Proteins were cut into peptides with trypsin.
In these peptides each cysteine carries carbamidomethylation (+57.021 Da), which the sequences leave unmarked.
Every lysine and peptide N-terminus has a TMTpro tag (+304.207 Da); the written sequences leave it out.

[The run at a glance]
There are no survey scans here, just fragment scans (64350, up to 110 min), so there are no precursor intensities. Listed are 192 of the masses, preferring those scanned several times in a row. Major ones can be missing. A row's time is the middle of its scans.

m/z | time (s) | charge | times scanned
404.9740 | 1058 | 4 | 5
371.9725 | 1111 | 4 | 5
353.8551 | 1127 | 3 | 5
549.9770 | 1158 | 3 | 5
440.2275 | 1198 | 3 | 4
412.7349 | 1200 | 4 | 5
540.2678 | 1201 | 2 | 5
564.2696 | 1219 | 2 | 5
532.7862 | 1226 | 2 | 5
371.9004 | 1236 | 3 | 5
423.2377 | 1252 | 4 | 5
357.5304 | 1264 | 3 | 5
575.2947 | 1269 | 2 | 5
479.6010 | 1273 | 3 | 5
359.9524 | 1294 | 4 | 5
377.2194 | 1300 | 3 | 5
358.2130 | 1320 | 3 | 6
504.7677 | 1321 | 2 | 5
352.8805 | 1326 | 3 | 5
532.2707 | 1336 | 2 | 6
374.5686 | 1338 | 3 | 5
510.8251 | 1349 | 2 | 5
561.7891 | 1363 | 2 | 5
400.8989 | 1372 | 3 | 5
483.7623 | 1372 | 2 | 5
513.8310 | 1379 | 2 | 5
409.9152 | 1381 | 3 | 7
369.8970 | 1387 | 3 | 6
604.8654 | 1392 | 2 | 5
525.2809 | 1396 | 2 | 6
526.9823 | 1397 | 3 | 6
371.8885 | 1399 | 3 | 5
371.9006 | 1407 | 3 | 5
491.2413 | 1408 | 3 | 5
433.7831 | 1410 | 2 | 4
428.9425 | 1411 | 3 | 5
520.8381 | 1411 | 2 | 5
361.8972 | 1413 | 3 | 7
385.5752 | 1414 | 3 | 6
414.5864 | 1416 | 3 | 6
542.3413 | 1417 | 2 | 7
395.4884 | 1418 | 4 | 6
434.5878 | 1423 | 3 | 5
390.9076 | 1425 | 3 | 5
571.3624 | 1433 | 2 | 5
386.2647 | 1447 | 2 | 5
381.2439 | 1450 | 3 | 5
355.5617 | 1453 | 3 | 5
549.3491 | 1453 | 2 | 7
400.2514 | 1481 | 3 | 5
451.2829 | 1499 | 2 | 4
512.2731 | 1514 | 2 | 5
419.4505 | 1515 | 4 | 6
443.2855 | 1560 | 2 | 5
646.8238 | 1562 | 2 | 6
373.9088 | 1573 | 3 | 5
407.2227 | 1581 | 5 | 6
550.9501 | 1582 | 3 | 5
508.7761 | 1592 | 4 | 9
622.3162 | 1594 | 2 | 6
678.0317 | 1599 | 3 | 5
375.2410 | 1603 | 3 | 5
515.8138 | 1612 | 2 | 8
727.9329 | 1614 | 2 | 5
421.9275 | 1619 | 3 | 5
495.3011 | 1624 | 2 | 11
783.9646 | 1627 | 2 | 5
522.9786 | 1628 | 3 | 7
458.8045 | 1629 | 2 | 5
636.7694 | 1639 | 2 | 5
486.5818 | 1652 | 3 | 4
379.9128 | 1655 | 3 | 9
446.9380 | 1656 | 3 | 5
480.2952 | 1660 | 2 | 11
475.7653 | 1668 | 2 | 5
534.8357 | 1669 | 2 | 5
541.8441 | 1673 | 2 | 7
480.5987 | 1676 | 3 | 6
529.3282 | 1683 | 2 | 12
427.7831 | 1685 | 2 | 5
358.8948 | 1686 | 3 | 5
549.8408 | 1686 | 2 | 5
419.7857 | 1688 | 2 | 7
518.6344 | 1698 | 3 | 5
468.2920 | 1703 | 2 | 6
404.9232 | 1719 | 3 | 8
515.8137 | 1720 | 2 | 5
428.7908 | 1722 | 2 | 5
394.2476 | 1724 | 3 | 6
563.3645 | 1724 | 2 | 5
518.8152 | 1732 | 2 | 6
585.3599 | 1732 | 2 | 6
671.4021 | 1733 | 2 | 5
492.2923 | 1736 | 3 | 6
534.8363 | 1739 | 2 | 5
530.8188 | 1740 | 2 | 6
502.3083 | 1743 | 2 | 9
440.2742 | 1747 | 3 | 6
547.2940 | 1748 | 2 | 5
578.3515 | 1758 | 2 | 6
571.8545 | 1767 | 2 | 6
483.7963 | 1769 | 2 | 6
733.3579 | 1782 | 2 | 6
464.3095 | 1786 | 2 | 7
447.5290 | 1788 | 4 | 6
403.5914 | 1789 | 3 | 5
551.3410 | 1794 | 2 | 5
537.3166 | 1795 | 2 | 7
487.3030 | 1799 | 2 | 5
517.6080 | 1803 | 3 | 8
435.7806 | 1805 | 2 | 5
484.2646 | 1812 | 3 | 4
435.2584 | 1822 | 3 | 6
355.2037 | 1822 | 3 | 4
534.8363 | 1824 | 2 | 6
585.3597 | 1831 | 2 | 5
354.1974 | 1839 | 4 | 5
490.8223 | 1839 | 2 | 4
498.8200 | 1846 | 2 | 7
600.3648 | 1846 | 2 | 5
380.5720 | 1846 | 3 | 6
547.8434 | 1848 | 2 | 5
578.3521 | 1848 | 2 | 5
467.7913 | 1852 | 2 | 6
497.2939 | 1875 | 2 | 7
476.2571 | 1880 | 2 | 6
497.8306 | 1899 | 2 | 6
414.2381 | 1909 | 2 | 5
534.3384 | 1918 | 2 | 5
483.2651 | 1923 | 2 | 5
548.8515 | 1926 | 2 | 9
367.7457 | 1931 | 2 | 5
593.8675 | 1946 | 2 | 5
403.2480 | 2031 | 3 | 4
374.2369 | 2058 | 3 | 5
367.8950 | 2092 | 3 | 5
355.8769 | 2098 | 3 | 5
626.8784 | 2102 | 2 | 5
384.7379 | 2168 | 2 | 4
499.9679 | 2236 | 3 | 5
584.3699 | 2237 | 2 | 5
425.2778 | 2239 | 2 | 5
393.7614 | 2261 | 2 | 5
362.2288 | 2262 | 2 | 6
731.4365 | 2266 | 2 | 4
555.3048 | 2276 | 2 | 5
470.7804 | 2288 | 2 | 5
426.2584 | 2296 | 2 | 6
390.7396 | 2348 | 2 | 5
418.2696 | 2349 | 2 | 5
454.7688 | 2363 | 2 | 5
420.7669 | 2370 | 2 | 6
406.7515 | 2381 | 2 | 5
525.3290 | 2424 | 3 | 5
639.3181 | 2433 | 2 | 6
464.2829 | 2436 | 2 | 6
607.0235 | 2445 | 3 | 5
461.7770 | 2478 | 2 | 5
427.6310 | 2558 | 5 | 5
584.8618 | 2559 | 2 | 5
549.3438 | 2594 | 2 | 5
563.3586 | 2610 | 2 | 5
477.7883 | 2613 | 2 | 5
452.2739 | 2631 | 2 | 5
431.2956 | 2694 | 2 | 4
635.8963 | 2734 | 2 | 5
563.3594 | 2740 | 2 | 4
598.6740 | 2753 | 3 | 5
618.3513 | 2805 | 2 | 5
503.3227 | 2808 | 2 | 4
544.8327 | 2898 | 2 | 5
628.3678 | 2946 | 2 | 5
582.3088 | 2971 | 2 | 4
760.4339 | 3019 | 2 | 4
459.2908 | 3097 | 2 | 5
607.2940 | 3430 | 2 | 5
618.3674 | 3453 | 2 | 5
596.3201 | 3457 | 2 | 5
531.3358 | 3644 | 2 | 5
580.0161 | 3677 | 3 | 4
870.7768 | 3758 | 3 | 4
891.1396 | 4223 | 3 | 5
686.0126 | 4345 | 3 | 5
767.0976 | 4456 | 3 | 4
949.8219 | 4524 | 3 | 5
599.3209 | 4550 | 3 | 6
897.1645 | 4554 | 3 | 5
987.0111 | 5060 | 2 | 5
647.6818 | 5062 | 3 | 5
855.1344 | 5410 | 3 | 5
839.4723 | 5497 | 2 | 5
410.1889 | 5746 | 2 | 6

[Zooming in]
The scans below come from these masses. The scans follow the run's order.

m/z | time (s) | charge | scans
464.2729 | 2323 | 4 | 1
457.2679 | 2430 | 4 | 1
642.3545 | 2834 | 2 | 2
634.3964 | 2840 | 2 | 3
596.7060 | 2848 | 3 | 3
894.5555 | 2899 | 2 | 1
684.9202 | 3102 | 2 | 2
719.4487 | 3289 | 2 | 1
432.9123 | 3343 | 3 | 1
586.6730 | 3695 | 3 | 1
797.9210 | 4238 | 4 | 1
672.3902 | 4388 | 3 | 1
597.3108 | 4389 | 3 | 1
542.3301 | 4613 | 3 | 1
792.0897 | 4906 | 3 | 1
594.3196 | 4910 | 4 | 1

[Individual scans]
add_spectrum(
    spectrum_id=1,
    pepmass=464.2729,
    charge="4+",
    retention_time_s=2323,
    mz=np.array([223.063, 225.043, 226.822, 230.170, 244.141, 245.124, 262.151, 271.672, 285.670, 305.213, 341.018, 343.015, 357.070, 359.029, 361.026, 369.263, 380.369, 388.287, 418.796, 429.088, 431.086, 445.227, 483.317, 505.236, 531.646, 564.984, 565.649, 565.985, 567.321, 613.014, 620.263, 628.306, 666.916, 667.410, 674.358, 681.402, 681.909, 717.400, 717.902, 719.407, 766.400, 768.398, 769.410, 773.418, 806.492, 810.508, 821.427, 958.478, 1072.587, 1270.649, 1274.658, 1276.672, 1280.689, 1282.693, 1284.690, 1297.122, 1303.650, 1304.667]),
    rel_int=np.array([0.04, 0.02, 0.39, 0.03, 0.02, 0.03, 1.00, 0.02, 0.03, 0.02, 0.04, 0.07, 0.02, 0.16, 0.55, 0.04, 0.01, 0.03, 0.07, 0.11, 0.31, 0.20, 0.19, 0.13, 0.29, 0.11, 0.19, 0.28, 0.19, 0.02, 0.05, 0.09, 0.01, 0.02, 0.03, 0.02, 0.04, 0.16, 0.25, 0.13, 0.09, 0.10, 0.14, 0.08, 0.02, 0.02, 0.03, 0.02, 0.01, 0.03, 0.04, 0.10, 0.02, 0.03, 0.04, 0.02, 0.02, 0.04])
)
Proposed sequence: KVEIRDAGDSR (confidence 99%)
Identified fragments: 262.15 (y2) | 505.24 (y5) | 620.26 (y6) | 445.23 (y8++) | 369.26 (b1++) | 418.80 (b2++) | 483.32 (b3++) | 531.65 (b9+++) | 244.14 (y2-H2O) | 245.12 (y2-NH3) | 666.92 (b6-NH3++) | 305.21 (cleaved tag)

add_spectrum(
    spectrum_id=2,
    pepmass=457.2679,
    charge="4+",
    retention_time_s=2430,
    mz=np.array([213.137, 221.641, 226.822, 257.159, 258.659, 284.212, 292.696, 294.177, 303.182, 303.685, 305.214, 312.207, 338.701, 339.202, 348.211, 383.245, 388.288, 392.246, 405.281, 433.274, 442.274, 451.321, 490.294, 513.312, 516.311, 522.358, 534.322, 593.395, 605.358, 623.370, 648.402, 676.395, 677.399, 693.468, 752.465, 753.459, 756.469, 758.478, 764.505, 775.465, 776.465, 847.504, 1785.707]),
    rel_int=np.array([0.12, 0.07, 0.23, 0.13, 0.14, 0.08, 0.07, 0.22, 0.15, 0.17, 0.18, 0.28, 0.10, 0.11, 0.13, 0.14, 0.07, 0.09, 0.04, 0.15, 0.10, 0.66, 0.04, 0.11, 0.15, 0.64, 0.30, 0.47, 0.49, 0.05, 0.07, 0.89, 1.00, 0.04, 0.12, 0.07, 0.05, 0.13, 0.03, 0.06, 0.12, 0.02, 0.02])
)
Proposed sequence: unidentified

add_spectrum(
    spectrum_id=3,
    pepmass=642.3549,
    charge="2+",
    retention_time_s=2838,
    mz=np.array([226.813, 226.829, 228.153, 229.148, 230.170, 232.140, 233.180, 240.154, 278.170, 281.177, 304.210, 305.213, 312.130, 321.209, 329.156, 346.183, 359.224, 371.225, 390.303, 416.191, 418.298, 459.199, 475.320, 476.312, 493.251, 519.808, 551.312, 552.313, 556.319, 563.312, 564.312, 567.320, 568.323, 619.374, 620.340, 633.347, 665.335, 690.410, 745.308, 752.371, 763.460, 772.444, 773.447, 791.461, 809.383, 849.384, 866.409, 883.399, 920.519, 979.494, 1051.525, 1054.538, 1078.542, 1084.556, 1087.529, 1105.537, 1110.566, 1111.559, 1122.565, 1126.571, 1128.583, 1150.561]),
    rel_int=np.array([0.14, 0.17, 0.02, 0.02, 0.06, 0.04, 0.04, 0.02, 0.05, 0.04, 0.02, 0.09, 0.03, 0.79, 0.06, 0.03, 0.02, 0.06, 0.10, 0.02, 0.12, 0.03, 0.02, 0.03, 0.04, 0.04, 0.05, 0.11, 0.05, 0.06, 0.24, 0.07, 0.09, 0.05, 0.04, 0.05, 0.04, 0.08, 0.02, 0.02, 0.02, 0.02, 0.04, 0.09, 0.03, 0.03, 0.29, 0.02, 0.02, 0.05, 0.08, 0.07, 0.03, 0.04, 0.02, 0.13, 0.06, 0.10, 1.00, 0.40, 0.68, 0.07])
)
Proposed sequence: IGGSATFNGR (confidence 99%)
Identified fragments: 232.14 (y2) | 346.18 (y3) | 493.25 (y4) | 665.34 (y6) | 752.37 (y7) | 809.38 (y8) | 866.41 (y9) | 418.30 (b1) | 475.32 (b2) | 619.37 (b4) | 690.41 (b5) | 791.46 (b6) | 329.16 (y3-NH3) | 849.38 (y9-NH3) | 773.45 (b6-H2O) | 920.52 (b7-H2O) | 390.30 (a1) | 763.46 (a6) | 633.35 (prec-H2O++) | 305.21 (cleaved tag)

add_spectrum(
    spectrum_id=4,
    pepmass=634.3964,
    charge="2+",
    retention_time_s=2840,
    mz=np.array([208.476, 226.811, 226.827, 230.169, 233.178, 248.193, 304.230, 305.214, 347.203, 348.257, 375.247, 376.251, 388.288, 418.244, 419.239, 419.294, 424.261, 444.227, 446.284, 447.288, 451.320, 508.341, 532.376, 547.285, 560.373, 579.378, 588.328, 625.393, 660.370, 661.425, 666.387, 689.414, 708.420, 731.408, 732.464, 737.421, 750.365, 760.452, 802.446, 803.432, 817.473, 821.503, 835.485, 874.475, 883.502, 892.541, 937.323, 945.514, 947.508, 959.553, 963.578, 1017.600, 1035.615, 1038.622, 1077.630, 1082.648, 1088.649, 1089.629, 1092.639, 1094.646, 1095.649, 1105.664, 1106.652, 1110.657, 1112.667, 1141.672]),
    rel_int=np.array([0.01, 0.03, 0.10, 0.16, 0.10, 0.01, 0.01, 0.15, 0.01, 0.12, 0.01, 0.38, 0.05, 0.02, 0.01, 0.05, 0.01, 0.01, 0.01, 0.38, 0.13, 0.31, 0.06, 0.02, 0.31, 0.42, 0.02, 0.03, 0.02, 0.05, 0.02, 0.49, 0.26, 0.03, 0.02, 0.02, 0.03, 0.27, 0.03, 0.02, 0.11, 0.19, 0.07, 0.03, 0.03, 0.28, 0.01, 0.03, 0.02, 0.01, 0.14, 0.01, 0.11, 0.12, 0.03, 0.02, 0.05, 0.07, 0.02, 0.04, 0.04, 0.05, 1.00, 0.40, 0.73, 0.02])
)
Proposed sequence: AALEAGK (confidence 99%)
Identified fragments: 451.32 (y1) | 508.34 (y2) | 579.38 (y3) | 708.42 (y4) | 821.50 (y5) | 892.54 (y6) | 376.25 (b1) | 447.29 (b2) | 560.37 (b3) | 689.41 (b4) | 760.45 (b5) | 817.47 (b6) | 348.26 (a1) | 419.29 (a2) | 532.38 (a3) | 625.39 (prec-H2O++) | 305.21 (cleaved tag)

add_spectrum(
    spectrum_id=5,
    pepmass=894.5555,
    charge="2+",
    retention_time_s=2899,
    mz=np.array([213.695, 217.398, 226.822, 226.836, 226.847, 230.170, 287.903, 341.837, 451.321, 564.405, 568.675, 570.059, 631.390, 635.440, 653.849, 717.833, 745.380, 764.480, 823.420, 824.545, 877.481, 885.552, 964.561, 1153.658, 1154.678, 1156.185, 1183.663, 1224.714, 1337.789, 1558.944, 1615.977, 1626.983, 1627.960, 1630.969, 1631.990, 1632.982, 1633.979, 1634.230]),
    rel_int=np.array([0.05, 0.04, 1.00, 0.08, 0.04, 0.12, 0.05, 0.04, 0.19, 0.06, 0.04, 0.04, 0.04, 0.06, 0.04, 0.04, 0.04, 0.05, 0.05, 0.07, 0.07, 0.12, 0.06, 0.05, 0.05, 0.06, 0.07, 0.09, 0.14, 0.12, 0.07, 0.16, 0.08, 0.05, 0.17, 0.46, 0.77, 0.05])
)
Proposed sequence: SKAEQ[+0.9840]ALK (confidence 99%)
Identified fragments: 451.32 (y1) | 564.41 (y2) | 635.44 (y3) | 764.48 (y4) | 964.56 (y6) | 824.55 (b2) | 1153.66 (b5) | 1224.71 (b6) | 1337.79 (b7) | 885.55 (prec-H2O++)

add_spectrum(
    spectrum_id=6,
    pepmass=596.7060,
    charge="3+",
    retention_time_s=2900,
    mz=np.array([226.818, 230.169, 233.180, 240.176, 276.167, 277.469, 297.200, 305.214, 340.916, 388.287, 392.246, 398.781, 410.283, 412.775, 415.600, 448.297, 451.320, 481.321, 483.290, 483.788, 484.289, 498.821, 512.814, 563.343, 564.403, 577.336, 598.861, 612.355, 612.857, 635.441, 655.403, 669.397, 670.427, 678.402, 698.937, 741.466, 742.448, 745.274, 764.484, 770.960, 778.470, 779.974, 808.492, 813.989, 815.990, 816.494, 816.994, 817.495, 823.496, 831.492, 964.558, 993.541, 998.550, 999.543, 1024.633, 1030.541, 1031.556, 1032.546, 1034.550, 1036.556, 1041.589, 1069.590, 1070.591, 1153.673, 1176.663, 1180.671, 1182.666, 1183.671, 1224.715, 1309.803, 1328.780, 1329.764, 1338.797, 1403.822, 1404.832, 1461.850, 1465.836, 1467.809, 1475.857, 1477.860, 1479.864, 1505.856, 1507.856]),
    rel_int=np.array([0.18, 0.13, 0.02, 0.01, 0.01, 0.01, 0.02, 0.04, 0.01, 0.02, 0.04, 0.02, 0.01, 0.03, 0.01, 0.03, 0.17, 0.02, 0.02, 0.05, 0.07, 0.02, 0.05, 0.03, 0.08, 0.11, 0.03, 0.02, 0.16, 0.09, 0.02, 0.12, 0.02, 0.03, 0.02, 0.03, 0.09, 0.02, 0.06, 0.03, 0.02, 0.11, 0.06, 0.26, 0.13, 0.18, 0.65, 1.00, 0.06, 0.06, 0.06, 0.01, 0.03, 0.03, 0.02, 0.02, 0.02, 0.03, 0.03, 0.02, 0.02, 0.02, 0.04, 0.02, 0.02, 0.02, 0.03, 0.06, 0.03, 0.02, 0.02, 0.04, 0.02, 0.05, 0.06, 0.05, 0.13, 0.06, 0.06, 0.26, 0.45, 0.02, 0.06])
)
The same neutral mass as scan 5, at another charge and at about the same time. The peaks in common include scan 5's b5, b6, y1, y2, y3, y4 and y6.
Proposed sequence: SKAEQ[+0.9840]ALK (confidence 99%)
Identified fragments: 451.32 (y1) | 564.40 (y2) | 635.44 (y3) | 764.48 (y4) | 964.56 (y6) | 698.94 (y7++) | 392.25 (b1) | 412.78 (b2++) | 448.30 (b3++) | 1024.63 (b4) | 512.81 (b4++) | 1153.67 (b5) | 577.34 (b5++) | 1224.72 (b6) | 612.86 (b6++) | 669.40 (b7++) | 305.21 (cleaved tag)

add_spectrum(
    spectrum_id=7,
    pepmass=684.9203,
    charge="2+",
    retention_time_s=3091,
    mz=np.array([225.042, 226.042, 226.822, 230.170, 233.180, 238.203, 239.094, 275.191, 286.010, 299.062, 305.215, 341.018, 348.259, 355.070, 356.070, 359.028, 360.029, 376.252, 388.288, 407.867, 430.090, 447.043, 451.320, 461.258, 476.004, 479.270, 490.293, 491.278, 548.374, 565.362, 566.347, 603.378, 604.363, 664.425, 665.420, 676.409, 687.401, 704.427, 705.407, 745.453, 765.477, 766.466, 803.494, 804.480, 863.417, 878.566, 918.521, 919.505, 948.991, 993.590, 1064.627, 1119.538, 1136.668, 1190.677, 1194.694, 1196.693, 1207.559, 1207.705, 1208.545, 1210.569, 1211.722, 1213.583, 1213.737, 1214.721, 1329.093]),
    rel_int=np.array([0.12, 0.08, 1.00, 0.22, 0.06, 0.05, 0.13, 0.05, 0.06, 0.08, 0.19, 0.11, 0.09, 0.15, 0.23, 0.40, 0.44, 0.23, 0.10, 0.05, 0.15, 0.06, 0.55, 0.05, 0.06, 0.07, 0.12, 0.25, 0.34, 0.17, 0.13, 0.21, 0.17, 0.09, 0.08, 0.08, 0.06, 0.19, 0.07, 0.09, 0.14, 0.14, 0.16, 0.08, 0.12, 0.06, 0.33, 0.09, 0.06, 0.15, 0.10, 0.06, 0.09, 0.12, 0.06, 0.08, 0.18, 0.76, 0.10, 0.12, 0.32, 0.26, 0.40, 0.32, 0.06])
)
Proposed sequence: unidentified

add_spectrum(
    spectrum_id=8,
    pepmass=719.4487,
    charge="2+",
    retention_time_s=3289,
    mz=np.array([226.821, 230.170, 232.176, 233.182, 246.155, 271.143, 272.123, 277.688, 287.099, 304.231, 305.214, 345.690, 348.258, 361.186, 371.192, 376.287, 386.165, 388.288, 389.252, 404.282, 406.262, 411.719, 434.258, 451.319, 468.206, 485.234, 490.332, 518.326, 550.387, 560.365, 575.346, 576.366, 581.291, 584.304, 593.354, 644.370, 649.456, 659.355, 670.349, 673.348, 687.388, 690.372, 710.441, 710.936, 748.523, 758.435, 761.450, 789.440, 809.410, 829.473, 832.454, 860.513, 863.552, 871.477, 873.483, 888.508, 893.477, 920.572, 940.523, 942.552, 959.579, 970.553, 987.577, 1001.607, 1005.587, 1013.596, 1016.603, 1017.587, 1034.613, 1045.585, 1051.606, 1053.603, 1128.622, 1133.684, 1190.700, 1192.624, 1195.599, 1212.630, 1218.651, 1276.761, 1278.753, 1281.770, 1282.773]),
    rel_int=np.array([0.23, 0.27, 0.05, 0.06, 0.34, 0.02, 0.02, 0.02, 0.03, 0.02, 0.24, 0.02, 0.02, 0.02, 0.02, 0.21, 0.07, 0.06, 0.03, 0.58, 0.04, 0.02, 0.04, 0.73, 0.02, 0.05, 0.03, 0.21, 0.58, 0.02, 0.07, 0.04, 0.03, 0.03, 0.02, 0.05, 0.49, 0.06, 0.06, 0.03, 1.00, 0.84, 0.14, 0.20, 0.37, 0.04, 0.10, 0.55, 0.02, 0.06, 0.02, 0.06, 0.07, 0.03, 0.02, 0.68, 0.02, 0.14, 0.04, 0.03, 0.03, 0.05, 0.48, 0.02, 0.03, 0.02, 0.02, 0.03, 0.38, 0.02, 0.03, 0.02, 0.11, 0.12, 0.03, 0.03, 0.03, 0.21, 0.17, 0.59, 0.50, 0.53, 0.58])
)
Proposed sequence: VNGDVVVK (confidence 99%)
Identified fragments: 451.32 (y1) | 550.39 (y2) | 649.46 (y3) | 748.52 (y4) | 863.55 (y5) | 920.57 (y6) | 1034.61 (y7) | 404.28 (b1) | 518.33 (b2) | 575.35 (b3) | 690.37 (b4) | 789.44 (b5) | 888.51 (b6) | 987.58 (b7) | 1016.60 (y7-H2O) | 1017.59 (y7-NH3) | 673.35 (b4-NH3) | 871.48 (b6-NH3) | 970.55 (b7-NH3) | 376.29 (a1) | 490.33 (a2) | 761.45 (a5) | 860.51 (a6) | 959.58 (a7) | 710.44 (prec-H2O++) | 710.94 (prec-NH3++) | 272.12 (GDV internal) | 287.10 (NGD internal) | 371.19 (GDVV internal) | 386.17 (NGDV internal) | 305.21 (cleaved tag)

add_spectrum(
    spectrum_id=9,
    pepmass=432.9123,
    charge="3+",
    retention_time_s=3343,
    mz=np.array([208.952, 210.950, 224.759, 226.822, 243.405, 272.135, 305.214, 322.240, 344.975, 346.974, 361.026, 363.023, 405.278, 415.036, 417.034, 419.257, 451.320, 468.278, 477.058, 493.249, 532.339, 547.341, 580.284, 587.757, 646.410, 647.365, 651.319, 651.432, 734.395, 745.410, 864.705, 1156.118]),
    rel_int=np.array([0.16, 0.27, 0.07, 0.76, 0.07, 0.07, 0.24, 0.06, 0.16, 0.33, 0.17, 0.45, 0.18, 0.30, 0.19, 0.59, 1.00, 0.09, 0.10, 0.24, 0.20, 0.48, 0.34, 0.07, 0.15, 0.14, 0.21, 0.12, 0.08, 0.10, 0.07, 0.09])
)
Proposed sequence: ELVASGFNR (confidence 99%)
Identified fragments: 493.25 (y4) | 580.28 (y5) | 651.32 (y6) | 547.34 (b2) | 646.41 (b3) | 272.14 (y2-NH3) | 305.21 (cleaved tag)

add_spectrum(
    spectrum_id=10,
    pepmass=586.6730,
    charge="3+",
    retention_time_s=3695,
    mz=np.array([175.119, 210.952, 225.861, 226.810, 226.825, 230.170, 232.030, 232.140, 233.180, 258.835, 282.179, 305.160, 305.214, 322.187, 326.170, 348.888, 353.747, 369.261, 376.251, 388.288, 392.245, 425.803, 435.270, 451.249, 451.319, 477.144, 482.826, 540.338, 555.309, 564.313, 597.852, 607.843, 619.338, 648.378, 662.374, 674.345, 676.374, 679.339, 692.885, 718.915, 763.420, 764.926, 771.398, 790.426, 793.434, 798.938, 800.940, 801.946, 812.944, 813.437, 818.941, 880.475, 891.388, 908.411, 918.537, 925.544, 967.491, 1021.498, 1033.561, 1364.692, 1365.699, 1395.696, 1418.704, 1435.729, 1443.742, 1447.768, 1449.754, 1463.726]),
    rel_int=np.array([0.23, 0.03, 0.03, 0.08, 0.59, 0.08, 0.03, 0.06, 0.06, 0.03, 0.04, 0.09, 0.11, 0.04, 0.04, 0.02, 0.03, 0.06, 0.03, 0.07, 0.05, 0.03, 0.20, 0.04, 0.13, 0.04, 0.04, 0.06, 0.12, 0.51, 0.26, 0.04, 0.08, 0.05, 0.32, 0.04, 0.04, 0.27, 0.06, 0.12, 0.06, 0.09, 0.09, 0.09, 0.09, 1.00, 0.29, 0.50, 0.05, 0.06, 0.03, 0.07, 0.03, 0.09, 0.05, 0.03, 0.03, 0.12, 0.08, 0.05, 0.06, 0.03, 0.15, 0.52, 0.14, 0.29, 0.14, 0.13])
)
Proposed sequence: KLNDDELFR (confidence 99%)
Identified fragments: 175.12 (y1) | 322.19 (y2) | 435.27 (y3) | 564.31 (y4) | 679.34 (y5) | 908.41 (y7) | 1021.50 (y8) | 369.26 (b1++) | 425.80 (b2++) | 482.83 (b3++) | 540.34 (b4++) | 597.85 (b5++) | 662.37 (b6++) | 718.92 (b7++) | 305.16 (y2-NH3) | 891.39 (y7-NH3) | 305.21 (cleaved tag)

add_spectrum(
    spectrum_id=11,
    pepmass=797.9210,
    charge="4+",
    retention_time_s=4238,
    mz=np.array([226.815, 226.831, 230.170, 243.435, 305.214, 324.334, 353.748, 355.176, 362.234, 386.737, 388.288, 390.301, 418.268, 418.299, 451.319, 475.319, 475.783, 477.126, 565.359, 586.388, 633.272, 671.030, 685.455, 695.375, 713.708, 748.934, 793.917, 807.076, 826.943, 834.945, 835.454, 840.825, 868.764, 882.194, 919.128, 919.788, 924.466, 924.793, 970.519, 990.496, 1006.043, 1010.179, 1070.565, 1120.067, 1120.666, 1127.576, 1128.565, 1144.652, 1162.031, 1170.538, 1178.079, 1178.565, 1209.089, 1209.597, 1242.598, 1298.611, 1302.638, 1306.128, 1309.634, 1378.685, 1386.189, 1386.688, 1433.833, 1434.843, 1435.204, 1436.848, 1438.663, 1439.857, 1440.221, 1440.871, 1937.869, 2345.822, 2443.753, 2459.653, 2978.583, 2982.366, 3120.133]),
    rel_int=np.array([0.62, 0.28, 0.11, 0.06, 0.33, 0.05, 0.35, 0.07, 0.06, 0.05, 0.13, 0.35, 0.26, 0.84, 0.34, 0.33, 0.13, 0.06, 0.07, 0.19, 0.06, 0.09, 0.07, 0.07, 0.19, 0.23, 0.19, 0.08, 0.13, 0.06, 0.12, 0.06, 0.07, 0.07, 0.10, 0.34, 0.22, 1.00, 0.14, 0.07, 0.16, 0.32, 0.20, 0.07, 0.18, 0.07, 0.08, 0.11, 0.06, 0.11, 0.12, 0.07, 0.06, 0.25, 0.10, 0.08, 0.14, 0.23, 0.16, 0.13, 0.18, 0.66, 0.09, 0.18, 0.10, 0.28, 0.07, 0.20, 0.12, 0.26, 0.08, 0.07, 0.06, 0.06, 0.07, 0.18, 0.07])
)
Proposed sequence: IPAWYDEAGNVYVGRNEDEVRK (confidence 90%)
Identified fragments: 451.32 (y1) | 353.75 (y3++) | 418.27 (y4++) | 475.78 (y5++) | 834.95 (y11++) | 713.71 (y16+++) | 1127.58 (y17++) | 1209.09 (y18++) | 1386.19 (y21++) | 924.47 (y21+++) | 418.30 (b1) | 586.39 (b3) | 1120.07 (b17++) | 695.38 (y9-NH3++) | 390.30 (a1) | 355.18 (PAW internal) | 305.21 (cleaved tag)

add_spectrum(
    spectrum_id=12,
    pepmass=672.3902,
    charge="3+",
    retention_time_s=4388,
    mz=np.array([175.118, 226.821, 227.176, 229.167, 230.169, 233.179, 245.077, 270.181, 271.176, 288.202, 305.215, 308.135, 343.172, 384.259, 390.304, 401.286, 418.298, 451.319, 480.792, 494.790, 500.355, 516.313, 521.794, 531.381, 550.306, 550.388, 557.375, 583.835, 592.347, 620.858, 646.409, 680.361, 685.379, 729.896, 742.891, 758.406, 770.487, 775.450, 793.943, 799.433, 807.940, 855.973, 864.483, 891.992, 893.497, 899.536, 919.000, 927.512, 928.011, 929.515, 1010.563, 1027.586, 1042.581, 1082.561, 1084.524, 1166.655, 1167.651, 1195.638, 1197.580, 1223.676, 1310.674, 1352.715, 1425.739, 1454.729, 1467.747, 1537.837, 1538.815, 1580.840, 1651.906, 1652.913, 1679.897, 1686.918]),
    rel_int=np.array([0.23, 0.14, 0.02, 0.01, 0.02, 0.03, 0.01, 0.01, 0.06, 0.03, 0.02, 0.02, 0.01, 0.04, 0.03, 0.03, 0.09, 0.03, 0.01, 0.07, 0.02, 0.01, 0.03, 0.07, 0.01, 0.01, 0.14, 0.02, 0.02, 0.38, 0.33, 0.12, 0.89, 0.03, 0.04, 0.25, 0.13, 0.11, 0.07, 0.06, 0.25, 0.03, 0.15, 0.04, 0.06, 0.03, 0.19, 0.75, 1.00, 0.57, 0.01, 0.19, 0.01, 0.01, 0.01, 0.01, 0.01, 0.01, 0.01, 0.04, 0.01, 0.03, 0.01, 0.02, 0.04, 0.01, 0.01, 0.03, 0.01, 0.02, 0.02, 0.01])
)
Proposed sequence: LLDEGRAGENVGVLLR (confidence 99%)
Identified fragments: 175.12 (y1) | 288.20 (y2) | 401.29 (y3) | 500.36 (y4) | 557.38 (y5) | 770.49 (y7) | 899.54 (y8) | 1027.59 (y10) | 592.35 (y11++) | 620.86 (y12++) | 685.38 (y13++) | 742.89 (y14++) | 799.43 (y15++) | 418.30 (b1) | 531.38 (b2) | 646.41 (b3) | 775.45 (b4) | 494.79 (b6++) | 680.36 (b10++) | 729.90 (b11++) | 758.41 (b12++) | 807.94 (b13++) | 864.48 (b14++) | 271.18 (y2-NH3) | 384.26 (y3-NH3) | 1010.56 (y10-NH3) | 1166.66 (y11-NH3) | 583.84 (y11-NH3++) | 1223.68 (y12-NH3) | 1352.72 (y13-NH3) | 1467.75 (y14-NH3) | 1580.84 (y15-NH3) | 1042.58 (b7-NH3) | 521.79 (b7-NH3++) | 550.31 (b8-NH3++) | 855.97 (b14-NH3++) | 390.30 (a1) | 227.18 (LL internal) | 245.08 (DE internal) | 270.18 (GVL internal) | 343.17 (EGR internal) | 305.22 (cleaved tag) | 1167.65 (y11-NH3 isotope)

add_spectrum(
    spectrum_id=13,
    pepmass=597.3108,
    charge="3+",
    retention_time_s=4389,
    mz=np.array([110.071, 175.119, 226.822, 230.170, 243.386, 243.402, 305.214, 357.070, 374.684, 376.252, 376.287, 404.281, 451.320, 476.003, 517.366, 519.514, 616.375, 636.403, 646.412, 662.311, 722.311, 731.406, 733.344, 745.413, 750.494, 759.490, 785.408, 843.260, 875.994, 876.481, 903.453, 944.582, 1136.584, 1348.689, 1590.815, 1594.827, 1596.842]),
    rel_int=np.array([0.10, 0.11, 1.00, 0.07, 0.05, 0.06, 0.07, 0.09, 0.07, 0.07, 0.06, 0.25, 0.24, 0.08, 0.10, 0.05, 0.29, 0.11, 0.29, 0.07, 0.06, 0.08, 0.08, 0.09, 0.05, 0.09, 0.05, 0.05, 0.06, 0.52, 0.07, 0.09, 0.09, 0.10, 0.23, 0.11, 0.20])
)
Proposed sequence: unassigned

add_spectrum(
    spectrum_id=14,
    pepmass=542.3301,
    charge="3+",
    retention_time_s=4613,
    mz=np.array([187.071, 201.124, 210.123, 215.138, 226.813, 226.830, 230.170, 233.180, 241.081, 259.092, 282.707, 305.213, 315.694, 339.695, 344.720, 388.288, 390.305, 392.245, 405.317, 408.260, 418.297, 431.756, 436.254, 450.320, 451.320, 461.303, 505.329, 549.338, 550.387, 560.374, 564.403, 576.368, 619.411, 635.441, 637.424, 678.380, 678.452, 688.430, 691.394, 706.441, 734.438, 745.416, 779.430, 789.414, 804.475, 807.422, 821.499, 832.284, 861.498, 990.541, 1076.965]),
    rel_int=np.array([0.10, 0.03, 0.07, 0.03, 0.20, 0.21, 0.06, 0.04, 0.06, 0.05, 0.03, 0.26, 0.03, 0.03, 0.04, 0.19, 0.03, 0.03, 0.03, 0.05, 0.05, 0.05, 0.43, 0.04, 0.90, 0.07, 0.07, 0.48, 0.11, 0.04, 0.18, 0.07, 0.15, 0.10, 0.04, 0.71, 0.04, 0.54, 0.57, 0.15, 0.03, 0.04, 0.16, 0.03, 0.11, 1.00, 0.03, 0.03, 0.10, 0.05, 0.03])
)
Proposed sequence: SLADIGEALK (confidence 99%)
Identified fragments: 451.32 (y1) | 564.40 (y2) | 282.71 (y2++) | 635.44 (y3) | 821.50 (y5) | 392.25 (b1) | 505.33 (b2) | 576.37 (b3) | 691.39 (b4) | 804.48 (b5) | 861.50 (b6) | 990.54 (b7) | 305.21 (cleaved tag)

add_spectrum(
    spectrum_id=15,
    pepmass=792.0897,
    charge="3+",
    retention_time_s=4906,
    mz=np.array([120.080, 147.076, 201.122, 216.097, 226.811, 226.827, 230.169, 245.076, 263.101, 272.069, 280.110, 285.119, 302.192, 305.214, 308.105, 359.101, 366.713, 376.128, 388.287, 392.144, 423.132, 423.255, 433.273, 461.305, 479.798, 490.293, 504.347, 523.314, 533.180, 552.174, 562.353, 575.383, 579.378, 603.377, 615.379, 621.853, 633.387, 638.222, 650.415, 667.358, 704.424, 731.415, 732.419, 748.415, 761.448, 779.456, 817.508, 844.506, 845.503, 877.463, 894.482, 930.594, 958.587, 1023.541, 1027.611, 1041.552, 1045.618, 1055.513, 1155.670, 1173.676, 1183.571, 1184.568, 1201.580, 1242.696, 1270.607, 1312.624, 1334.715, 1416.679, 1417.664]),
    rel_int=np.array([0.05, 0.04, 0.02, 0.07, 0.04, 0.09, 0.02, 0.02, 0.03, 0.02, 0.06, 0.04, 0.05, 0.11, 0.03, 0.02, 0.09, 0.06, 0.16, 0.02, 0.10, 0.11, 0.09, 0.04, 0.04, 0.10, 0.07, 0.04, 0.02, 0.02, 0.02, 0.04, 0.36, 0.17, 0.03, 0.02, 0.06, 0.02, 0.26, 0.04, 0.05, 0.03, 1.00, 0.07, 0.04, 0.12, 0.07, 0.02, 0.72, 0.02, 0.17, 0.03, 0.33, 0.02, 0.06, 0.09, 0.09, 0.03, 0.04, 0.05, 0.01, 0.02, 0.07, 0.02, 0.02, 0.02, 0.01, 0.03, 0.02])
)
Proposed sequence: QGLEIISQCFDEAKQ (confidence 99%)
Identified fragments: 147.08 (y1) | 579.38 (y2) | 650.42 (y3) | 779.46 (y4) | 894.48 (y5) | 1041.55 (y6) | 1201.58 (y7) | 1416.68 (y9) | 433.27 (b1) | 490.29 (b2) | 603.38 (b3) | 732.42 (b4) | 845.50 (b5) | 958.59 (b6) | 1045.62 (b7) | 1173.68 (b8) | 562.35 (y2-NH3) | 633.39 (y3-NH3) | 761.45 (y4-H2O) | 877.46 (y5-NH3) | 1023.54 (y6-H2O) | 1183.57 (y7-H2O) | 1312.62 (y8-NH3) | 1027.61 (b7-H2O) | 1155.67 (b8-H2O) | 575.38 (a3) | 704.42 (a4) | 817.51 (a5) | 930.59 (a6) | 201.12 (IS internal) | 216.10 (SQ internal) | 245.08 (DE internal) | 263.10 (FD internal) | 280.11 (CF-CO internal) | 308.11 (CF internal) | 376.13 (SQC internal) | 392.14 (FDE internal) | 423.13 (CFD internal) | 504.35 (AK internal) | 552.17 (CFDE internal) | 748.42 (DEAK internal) | 120.08 (imm(F)) | 305.21 (cleaved tag) | 1184.57 (y7-H2O isotope)

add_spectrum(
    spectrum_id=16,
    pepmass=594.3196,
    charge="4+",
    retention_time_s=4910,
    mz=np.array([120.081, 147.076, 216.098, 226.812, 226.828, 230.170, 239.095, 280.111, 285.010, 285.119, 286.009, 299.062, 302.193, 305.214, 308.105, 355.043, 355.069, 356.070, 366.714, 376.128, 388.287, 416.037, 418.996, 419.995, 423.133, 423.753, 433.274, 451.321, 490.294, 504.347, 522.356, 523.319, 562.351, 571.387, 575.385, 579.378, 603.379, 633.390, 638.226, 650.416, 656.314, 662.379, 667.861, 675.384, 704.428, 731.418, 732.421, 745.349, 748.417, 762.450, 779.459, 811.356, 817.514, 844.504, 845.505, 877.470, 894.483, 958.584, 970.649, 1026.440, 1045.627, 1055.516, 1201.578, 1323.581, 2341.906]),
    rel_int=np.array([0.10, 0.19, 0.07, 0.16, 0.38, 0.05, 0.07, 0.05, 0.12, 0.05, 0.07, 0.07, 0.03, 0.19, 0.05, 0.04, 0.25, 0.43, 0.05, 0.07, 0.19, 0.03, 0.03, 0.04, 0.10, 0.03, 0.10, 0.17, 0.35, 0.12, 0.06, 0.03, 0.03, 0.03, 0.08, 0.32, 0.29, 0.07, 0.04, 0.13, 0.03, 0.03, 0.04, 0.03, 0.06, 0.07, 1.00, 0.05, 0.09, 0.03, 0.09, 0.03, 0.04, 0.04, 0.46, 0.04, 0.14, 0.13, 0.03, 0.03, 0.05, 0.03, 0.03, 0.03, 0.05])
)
The same neutral mass as scan 15, at another charge and at about the same time. Shared peaks include that scan's b6, b7, y1, y2, y3, y4, y5 and y7.
Proposed sequence: QGLEIISQCFDEAKQ (confidence 99%)
Identified fragments: 147.08 (y1) | 579.38 (y2) | 650.42 (y3) | 779.46 (y4) | 894.48 (y5) | 1201.58 (y7) | 433.27 (b1) | 490.29 (b2) | 603.38 (b3) | 732.42 (b4) | 845.51 (b5) | 958.58 (b6) | 1045.63 (b7) | 562.35 (y2-NH3) | 633.39 (y3-NH3) | 656.31 (y8-H2O++) | 575.39 (a3) | 704.43 (a4) | 817.51 (a5) | 216.10 (SQ internal) | 280.11 (CF-CO internal) | 308.11 (CF internal) | 376.13 (SQC internal) | 423.13 (CFD internal) | 504.35 (AK internal) | 748.42 (DEAK internal) | 120.08 (imm(F)) | 305.21 (cleaved tag)

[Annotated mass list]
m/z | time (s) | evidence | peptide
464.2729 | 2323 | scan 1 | KVEIRDAGDSR
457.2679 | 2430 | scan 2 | unknown
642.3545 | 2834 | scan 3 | IGGSATFNGR
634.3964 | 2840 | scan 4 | AALEAGK
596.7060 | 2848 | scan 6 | SKAEQ[+0.9840]ALK
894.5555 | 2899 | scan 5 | SKAEQ[+0.9840]ALK
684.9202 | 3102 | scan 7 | unknown
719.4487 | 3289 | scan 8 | VNGDVVVK
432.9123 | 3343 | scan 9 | ELVASGFNR
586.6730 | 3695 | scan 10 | KLNDDELFR
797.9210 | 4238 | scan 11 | IPAWYDEAGNVYVGRNEDEVRK
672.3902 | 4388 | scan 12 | LLDEGRAGENVGVLLR
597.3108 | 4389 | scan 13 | unknown
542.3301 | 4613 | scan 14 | SLADIGEALK
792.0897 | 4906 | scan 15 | QGLEIISQCFDEAKQ
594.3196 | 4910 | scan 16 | QGLEIISQCFDEAKQ